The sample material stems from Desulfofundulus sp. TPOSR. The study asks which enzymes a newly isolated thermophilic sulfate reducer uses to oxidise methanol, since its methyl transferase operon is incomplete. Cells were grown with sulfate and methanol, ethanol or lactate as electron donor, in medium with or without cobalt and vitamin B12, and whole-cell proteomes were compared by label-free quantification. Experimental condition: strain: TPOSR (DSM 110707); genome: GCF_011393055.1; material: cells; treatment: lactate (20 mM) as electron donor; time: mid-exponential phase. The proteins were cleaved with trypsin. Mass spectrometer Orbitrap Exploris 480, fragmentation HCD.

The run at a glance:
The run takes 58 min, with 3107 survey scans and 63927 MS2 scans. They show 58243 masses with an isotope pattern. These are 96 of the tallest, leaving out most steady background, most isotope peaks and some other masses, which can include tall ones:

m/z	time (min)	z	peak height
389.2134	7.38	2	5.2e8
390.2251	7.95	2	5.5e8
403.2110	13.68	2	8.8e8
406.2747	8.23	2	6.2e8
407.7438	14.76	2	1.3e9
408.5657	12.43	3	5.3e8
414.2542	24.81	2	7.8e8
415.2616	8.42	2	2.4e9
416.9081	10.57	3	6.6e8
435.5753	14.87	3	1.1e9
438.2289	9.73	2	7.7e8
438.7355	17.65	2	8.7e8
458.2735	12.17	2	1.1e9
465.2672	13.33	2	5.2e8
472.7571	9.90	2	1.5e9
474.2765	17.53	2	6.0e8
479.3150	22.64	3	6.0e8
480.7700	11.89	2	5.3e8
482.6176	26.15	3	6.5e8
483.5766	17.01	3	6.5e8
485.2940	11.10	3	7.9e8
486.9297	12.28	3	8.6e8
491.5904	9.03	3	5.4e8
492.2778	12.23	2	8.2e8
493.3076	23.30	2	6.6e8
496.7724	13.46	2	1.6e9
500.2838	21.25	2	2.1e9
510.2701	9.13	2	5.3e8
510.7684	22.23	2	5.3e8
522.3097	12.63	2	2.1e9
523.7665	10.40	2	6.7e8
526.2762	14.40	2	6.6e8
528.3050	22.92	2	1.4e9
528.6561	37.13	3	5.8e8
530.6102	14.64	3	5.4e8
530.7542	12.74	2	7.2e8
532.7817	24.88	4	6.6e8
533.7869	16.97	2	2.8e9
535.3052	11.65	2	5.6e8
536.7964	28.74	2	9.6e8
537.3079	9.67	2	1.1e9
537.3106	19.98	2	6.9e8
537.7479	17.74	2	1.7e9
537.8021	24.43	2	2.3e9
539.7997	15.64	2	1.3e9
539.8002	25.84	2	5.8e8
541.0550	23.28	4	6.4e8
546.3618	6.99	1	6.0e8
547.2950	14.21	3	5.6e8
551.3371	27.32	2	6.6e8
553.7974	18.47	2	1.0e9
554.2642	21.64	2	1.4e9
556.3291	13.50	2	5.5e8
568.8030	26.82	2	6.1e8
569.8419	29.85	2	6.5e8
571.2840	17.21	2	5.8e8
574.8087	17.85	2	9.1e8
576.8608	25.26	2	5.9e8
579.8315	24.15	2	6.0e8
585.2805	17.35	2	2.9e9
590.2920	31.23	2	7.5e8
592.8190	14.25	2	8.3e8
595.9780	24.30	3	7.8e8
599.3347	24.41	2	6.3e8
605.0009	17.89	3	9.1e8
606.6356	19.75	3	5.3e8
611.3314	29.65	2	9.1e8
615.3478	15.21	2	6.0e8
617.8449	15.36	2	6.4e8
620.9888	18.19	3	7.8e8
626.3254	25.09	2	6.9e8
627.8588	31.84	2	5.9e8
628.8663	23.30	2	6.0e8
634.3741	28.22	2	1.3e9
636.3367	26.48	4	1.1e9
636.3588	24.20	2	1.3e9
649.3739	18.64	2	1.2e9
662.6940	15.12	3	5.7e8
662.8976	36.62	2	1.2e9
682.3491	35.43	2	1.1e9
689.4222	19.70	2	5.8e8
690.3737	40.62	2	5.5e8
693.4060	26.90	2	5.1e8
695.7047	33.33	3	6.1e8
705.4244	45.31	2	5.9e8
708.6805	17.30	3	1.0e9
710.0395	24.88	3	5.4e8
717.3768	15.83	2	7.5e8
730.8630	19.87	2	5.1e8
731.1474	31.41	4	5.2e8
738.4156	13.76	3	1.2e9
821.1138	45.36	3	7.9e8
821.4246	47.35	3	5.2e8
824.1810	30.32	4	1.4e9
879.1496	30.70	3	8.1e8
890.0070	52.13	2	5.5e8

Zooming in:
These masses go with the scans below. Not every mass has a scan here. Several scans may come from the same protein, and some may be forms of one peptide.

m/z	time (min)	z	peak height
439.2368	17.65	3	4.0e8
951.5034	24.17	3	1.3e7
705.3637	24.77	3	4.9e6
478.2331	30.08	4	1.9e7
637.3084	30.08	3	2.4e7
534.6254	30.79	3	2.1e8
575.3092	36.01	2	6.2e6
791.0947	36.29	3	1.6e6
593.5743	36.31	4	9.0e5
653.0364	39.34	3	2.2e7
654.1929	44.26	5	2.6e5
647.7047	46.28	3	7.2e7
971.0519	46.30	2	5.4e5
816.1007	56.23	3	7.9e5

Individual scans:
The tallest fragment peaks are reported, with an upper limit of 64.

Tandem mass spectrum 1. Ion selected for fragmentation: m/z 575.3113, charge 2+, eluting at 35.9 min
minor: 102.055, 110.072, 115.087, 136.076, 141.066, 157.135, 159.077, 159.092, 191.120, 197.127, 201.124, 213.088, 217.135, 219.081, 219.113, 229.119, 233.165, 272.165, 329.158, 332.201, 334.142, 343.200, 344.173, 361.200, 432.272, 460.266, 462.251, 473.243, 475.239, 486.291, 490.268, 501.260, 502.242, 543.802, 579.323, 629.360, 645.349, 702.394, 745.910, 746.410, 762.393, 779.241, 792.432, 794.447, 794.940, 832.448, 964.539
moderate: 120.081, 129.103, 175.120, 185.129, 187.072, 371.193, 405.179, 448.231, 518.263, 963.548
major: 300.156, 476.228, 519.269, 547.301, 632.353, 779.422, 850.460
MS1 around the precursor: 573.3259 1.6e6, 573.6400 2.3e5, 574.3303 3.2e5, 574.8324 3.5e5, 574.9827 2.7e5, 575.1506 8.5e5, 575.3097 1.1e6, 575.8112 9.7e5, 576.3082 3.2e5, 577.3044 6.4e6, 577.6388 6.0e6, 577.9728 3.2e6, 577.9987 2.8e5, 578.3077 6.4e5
Top hit: ADIAFIGTWR [0.99]
Protein: Dissimilatory sulfite reductase alpha subunit (SAMN02745219_00872, A0A1M6D9M2, Desulfofundulus thermosubterraneus)
Assigned peaks: 120.081: Imm-F | 157.135: internal IA-CO | 159.077: a2 | 159.092: Imm-W | 175.120: y1 | 185.129: internal IA | 187.072: b2 | 191.120: internal AF-CO | 201.124: internal DI-CO | 219.113: internal AF | 229.119: internal DI | 272.165: a3 | 300.156: b3 | 332.201: internal IAF | 343.200: a4 | 344.173: y2-NH3 | 361.200: y2 | 371.193: b4 | 462.251: y3 | 490.268: a5 | 501.260: y4-H2O | 502.242: y4-NH3 | 518.263: b5 | 519.269: y4 | 632.353: y5 | 762.393: y6-NH3 | 779.422: y6 | 832.448: y7-H2O | 850.460: y7 | 963.548: y8

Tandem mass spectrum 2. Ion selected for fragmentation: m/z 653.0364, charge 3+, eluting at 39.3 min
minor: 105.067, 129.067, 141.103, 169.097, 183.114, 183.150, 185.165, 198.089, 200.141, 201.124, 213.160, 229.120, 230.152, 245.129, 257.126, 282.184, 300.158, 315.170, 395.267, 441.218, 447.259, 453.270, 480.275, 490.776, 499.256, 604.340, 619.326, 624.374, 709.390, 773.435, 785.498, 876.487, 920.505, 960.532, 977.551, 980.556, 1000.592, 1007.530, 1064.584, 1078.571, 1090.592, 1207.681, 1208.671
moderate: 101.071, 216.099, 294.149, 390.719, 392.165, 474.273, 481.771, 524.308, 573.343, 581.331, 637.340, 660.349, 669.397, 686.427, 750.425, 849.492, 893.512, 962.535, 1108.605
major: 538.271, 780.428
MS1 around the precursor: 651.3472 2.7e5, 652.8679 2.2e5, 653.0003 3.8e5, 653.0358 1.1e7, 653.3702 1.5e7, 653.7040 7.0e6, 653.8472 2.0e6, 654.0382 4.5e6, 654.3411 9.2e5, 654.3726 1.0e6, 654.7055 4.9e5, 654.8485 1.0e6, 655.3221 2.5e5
Top hit: unidentified

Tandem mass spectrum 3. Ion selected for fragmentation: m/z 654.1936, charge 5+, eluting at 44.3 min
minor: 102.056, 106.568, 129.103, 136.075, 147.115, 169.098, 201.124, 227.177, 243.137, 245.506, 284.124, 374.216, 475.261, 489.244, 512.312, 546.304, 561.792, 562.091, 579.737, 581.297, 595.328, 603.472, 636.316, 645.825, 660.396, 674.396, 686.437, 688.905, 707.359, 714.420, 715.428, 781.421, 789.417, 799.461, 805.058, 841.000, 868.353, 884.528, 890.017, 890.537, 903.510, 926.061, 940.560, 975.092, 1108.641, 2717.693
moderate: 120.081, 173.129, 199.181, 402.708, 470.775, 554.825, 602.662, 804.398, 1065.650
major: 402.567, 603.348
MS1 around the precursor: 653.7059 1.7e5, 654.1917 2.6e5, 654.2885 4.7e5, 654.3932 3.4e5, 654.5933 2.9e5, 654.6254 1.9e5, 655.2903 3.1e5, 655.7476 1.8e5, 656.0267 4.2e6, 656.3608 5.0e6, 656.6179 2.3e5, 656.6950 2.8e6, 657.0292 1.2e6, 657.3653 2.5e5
Top hit: VGELIQRVGLPKFLEVIGLPPAPQMIKAPR [0.90]
Protein: Dissimilatory sulfite reductase alpha subunit (SAMN02745219_00872, A0A1M6D9M2, Desulfofundulus thermosubterraneus)
Assigned peaks: 102.056: Imm-E | 120.081: Imm-F | 129.103: a2 | 169.098: internal PA | 199.181: internal LI-CO | 227.177: internal LI | 243.137: internal EL | 402.567: y11^3 | 470.775: y8^2 | 512.312: b5 | 546.304: y10-NH3^2 | 554.825: y10^2 | 603.348: y11^2 | 714.420: internal PKFLEV | 715.428: y6 | 890.017: b16^2 | 940.560: y8 | 975.092: b18^2 | 1065.650: b10 | 1108.641: y10

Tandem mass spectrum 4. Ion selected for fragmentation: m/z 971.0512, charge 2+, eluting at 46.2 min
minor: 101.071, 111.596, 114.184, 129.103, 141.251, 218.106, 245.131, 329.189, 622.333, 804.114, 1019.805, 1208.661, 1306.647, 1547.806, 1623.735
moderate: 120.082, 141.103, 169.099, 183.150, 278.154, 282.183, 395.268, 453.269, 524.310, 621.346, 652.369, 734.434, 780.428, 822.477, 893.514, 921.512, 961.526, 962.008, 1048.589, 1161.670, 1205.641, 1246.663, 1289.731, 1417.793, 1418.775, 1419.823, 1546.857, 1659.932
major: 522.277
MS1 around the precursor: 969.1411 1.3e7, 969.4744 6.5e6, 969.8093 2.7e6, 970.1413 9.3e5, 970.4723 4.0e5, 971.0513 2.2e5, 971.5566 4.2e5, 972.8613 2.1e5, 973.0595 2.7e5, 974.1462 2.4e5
Top hit: APILEGAQIAQVIVPFM[+15.9949]K [0.90]
Protein: Dissimilatory sulfite reductase alpha subunit (SAMN02745219_00872, A0A1M6D9M2, Desulfofundulus thermosubterraneus)
Assigned peaks: 101.071: Imm-Q | 120.082: Imm-F | 129.103: y1-H2O | 141.103: a2 | 169.099: b2 | 282.183: b3 | 395.268: b4 | 524.310: b5 | 652.369: b7 | 780.428: b8 | 893.514: b9 | 1048.589: y9 | 1161.670: y10 | 1289.731: y11 | 1417.793: y13 | 1659.932: y15

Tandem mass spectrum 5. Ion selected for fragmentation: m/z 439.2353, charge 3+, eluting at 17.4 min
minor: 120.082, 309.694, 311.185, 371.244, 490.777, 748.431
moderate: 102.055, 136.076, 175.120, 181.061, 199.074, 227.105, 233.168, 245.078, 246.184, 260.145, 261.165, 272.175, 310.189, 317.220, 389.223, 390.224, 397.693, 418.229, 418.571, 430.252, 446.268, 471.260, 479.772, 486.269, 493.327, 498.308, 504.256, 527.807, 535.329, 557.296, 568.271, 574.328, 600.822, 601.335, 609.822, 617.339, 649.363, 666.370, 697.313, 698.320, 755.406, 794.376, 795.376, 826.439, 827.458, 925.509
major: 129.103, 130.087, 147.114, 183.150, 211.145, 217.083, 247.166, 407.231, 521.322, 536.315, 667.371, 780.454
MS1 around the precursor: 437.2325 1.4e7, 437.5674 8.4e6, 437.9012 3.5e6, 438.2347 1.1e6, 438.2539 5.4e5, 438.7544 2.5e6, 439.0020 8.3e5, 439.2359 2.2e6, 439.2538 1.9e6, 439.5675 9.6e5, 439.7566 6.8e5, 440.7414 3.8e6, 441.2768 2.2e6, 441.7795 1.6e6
Top hit: DEIRIDQEAVK [0.99]
Protein: Dissimilatory sulfite reductase alpha subunit (SAMN02745219_00872, A0A1M6D9M2, Desulfofundulus thermosubterraneus)
Assigned peaks: 102.055: Imm-E | 129.103: y1-H2O | 130.087: y1-NH3 | 147.114: y1 | 217.083: a2 | 245.078: b2 | 246.184: y2 | 317.220: y3 | 446.268: y4 | 471.260: y8-NH3^2 | 479.772: y8^2 | 498.308: internal IRID | 527.807: y9-NH3^2 | 536.315: y9^2 | 557.296: y5-NH3 | 574.328: y5

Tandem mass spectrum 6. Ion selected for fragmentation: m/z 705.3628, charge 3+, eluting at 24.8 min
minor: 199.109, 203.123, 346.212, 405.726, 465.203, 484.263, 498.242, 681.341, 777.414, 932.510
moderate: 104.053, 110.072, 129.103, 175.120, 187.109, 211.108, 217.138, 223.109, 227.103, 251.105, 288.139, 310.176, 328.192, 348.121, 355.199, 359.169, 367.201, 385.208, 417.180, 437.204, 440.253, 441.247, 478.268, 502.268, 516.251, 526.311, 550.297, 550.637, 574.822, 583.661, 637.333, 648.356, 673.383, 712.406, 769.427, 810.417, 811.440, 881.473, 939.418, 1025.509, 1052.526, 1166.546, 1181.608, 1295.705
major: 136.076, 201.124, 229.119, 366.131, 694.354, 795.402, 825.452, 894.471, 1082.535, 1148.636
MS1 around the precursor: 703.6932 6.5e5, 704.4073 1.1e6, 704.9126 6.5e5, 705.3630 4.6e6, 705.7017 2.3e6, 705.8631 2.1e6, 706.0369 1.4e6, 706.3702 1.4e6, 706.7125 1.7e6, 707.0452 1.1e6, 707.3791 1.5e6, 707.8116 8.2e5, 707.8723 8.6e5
Top hit: YSDVPEKFPGIAHFHTIR [0.90]
Protein: Dissimilatory sulfite reductase alpha subunit (SAMN02745219_00872, A0A1M6D9M2, Desulfofundulus thermosubterraneus)
Assigned peaks: 110.072: Imm-H | 136.076: Imm-Y | 175.120: y1 | 223.109: a2 | 251.105: b2 | 328.192: y5-H2O^2 | 348.121: b3-H2O | 355.199: internal PEK | 366.131: b3 | 405.726: y6^2 | 437.204: a4 | 441.247: y7^2 | 465.203: b4 | 502.268: internal PEKF | 526.311: y4 | 574.822: y10^2 | 583.661: y15^3 | 648.356: y11^2 | 673.383: y5 | 712.406: y12^2 | 825.452: y14^2 | 881.473: y7 | 932.510: y16^2 | 1148.636: y10 | 1295.705: y11
Probably co-isolated: EVVGMVTGSGFQAK (2+, m/z 705.36): 229.119: b2 | 346.212: y3 | 385.208: b4 | 516.251: b5 | 637.333: y6 | 694.354: y7 | 795.402: y8 | 894.471: y9 | 1025.509: y10 | 1082.535: y11 | 1181.608: y12

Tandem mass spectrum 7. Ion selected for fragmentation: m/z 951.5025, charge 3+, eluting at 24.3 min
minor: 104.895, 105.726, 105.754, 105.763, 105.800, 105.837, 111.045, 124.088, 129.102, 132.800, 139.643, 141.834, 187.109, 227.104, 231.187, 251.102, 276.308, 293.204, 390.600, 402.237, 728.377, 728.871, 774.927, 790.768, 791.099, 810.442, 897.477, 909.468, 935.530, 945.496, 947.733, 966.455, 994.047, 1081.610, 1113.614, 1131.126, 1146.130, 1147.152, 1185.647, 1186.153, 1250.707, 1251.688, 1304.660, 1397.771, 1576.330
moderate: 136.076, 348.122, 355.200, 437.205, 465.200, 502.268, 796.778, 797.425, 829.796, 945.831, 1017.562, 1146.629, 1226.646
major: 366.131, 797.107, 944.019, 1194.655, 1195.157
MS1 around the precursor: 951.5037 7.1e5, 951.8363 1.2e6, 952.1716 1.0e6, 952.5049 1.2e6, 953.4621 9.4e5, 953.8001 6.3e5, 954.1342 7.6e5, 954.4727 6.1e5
Top hit: no confident match

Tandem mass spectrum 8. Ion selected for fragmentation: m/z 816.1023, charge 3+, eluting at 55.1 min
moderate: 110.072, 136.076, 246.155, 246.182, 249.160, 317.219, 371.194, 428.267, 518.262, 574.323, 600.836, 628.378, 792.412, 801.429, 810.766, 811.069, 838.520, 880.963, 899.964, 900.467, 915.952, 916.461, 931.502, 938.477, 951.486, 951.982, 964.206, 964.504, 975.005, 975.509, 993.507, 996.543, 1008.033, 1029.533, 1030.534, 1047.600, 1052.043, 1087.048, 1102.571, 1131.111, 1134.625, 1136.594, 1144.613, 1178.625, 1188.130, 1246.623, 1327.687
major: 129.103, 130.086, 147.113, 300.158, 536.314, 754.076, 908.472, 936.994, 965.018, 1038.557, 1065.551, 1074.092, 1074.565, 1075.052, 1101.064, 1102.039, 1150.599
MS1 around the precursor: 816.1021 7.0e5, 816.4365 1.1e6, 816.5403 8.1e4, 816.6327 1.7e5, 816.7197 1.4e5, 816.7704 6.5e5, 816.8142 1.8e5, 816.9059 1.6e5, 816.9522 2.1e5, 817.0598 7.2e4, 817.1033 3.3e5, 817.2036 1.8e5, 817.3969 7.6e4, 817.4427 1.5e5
Relative to scan 5, this peptide measures about 1130.60 Da heavier. The peaks in common include scan 5's y1, y2, y3, y5 and y9^2.
Top hit: ADIAFIGTWRDEIRIDQEAVK [0.99]
Protein: Dissimilatory sulfite reductase alpha subunit (SAMN02745219_00872, A0A1M6D9M2, Desulfofundulus thermosubterraneus)
Assigned peaks: 129.103: y1-H2O | 130.086: y1-NH3 | 147.113: y1 | 246.182: y2 | 300.158: b3 | 317.219: y3 | 371.194: b4 | 518.262: b5 | 536.314: y9^2 | 574.323: y5 | 600.836: y10^2 | 754.076: y19^3 | 899.964: y15-NH3^2 | 900.467: y15-NH3^2+i | 908.472: y15^2 | 936.994: b16^2 | 965.018: y16^2 | 975.509: b9 | 1029.533: y17-H2O^2 | 1038.557: y17^2 | 1065.551: b18^2 | 1074.092: y18^2 | 1101.064: b19^2 | 1150.599: b20^2 | 1188.130: y20^2 | 1246.623: b11

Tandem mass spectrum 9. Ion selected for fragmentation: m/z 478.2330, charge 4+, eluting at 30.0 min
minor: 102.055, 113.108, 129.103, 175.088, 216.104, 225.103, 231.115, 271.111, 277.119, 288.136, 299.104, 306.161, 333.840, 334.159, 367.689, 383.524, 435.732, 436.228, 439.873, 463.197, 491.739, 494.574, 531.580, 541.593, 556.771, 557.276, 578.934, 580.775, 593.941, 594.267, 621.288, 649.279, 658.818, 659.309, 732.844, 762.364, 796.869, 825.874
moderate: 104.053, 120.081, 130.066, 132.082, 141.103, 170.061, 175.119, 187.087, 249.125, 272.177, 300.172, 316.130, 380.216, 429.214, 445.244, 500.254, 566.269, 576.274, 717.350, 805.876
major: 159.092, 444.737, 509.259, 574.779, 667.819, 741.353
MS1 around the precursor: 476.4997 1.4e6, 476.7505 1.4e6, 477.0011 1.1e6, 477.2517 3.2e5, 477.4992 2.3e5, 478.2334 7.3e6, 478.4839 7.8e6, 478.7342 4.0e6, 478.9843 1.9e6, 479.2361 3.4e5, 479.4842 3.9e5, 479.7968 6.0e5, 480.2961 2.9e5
Top hit: IWEFWMEEGKNRER [0.99]
Protein: Dissimilatory sulfite reductase alpha subunit (SAMN02745219_00872, A0A1M6D9M2, Desulfofundulus thermosubterraneus)
Assigned peaks: 102.055: Imm-E | 104.053: Imm-M | 120.081: Imm-F | 159.092: Imm-W | 175.119: y1 | 249.125: internal EF-CO | 272.177: a2 | 277.119: internal EF | 288.136: internal WE-CO | 300.172: b2 | 316.130: internal WE | 380.216: y6^2 | 383.524: y9^3 | 429.214: b3 | 435.732: y7-H2O^2 | 436.228: y7-NH3^2 | 444.737: y7^2 | 463.197: internal WEF | 494.574: y11^3 | 500.254: y8-H2O^2 | 509.259: y8^2 | 557.276: y4-NH3 | 566.269: y9-NH3^2 | 574.779: y9^2 | 649.279: internal WEFW | 658.818: y10-H2O^2 | 659.309: y10-NH3^2 | 667.819: y10^2 | 732.844: y11-NH3^2 | 741.353: y11^2 | 762.364: b5 | 796.869: y12-H2O^2 | 805.876: y12^2

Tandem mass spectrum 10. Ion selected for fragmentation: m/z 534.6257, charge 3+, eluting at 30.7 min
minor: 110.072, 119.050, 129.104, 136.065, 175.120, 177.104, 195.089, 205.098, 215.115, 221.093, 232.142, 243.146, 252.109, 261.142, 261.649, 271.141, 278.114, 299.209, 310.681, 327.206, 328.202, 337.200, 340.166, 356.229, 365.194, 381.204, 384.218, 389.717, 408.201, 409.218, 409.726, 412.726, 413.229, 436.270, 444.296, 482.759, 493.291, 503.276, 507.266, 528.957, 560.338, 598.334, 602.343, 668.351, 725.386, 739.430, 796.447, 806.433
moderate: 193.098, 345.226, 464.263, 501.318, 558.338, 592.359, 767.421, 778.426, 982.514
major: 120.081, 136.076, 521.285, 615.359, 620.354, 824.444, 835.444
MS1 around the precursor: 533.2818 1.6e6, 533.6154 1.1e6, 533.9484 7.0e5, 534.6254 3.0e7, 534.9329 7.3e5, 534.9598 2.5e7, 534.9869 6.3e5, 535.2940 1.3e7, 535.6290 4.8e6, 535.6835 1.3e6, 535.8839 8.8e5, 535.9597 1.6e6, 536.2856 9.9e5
Top hit: HGGIVGVFGYGGGVIGR [0.99]
Protein: Dissimilatory sulfite reductase alpha subunit (SAMN02745219_00872, A0A1M6D9M2, Desulfofundulus thermosubterraneus)
Assigned peaks: 110.072: Imm-H | 120.081: Imm-F | 136.076: Imm-Y | 175.120: y1 | 177.104: internal FG-CO | 193.098: internal GY-CO | 195.089: b2 | 205.098: internal FG | 215.115: y2-NH3 | 221.093: internal GY | 232.142: y2 | 252.109: b3 | 271.141: internal GGGV | 278.114: internal GYG | 310.681: b7^2 | 327.206: internal GGIV | 328.202: y3-NH3 | 337.200: a4 | 345.226: y3 | 365.194: b4 | 381.204: y8-NH3^2 | 384.218: b8^2 | 389.717: y8^2 | 412.726: b9^2 | 436.270: a5 | 444.296: y4 | 464.263: b5 | 493.291: a6 | 501.318: y5 | 503.276: b6-H2O | 521.285: b6 | 558.338: y6 | 592.359: a7 | 598.334: y7-NH3 | 602.343: b7-H2O | 615.359: y7 | 620.354: b7 | 739.430: a8 | 767.421: b8 | 778.426: y8 | 796.447: a9 | 806.433: b9-H2O | 824.444: b9 | 835.444: y9 | 982.514: y10

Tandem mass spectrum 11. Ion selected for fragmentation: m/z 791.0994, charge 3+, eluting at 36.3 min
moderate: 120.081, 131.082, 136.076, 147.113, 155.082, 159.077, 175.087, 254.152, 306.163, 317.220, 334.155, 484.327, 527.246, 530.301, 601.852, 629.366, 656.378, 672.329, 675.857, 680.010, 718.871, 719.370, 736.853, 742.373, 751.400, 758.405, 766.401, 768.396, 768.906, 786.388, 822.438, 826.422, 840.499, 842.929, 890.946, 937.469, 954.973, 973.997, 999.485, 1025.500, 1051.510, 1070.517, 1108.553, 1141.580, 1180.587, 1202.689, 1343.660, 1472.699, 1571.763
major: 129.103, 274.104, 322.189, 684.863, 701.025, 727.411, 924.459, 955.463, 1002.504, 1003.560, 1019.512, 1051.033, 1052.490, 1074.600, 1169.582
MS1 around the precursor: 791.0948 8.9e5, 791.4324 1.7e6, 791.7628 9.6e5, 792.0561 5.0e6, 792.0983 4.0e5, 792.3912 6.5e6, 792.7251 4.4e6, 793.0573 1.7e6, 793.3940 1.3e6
Top hit: DEIRIDQEAVKAYIAGDIVPR [0.99]
Protein: Dissimilatory sulfite reductase alpha subunit (SAMN02745219_00872, A0A1M6D9M2, Desulfofundulus thermosubterraneus)
Assigned peaks: 136.076: Imm-Y | 484.327: y4 | 527.246: b9-NH3^2 | 601.852: y11^2 | 656.378: y6 | 675.857: b12-H2O^2 | 684.863: b12^2 | 727.411: y7 | 742.373: b6 | 766.401: b13^2 | 840.499: y8 | 999.485: b8 | 1003.560: y9 | 1070.517: b9 | 1074.600: y10 | 1169.582: b10 | 1202.689: y11

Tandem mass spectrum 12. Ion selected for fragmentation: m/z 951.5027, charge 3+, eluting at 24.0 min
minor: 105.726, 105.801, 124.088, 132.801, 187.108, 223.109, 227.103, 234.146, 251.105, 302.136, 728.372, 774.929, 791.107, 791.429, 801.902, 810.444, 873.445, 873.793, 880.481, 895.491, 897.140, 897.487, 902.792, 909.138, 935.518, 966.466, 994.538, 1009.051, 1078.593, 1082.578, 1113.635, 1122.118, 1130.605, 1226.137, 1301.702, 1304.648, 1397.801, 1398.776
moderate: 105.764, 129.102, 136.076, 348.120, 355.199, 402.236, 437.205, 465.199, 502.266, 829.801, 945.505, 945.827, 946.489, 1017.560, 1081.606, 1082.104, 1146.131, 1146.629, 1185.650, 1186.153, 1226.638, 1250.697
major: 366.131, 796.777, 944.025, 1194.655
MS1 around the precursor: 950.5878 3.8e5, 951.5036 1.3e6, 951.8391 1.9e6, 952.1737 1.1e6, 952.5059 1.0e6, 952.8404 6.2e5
Top hit: unassigned

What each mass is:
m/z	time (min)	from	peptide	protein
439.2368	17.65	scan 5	DEIRIDQEAVK	Dissimilatory sulfite reductase alpha subunit (A0A1M6D9M2)
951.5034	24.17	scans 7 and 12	unassigned	-
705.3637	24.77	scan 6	YSDVPEKFPGIAHFHTIR	Dissimilatory sulfite reductase alpha subunit (A0A1M6D9M2)
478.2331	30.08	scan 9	IWEFWMEEGKNRER	Dissimilatory sulfite reductase alpha subunit (A0A1M6D9M2)
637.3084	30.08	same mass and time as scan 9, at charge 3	IWEFWMEEGKNRER	Dissimilatory sulfite reductase alpha subunit (A0A1M6D9M2)
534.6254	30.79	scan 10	HGGIVGVFGYGGGVIGR	Dissimilatory sulfite reductase alpha subunit (A0A1M6D9M2)
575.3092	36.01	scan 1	ADIAFIGTWR	Dissimilatory sulfite reductase alpha subunit (A0A1M6D9M2)
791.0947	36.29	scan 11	DEIRIDQEAVKAYIAGDIVPR	Dissimilatory sulfite reductase alpha subunit (A0A1M6D9M2)
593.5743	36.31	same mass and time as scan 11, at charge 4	DEIRIDQEAVKAYIAGDIVPR	Dissimilatory sulfite reductase alpha subunit (A0A1M6D9M2)
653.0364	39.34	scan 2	unassigned	-
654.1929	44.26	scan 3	VGELIQRVGLPKFLEVIGLPPAPQMIKAPR	Dissimilatory sulfite reductase alpha subunit (A0A1M6D9M2)
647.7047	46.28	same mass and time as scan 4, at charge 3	APILEGAQIAQVIVPFM[+15.9949]K	Dissimilatory sulfite reductase alpha subunit (A0A1M6D9M2)
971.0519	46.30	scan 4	APILEGAQIAQVIVPFM[+15.9949]K	Dissimilatory sulfite reductase alpha subunit (A0A1M6D9M2)
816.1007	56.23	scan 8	ADIAFIGTWRDEIRIDQEAVK	Dissimilatory sulfite reductase alpha subunit (A0A1M6D9M2)

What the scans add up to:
- Scans 1, 3, 4, 5, 6, 8, 9, 10 and 11: 9 peptides of Dissimilatory sulfite reductase alpha subunit (SAMN02745219_00872, A0A1M6D9M2, Desulfofundulus thermosubterraneus). These scans cover residues 101-135, 266-296, 367-384 and 399-442 of its 471 residues.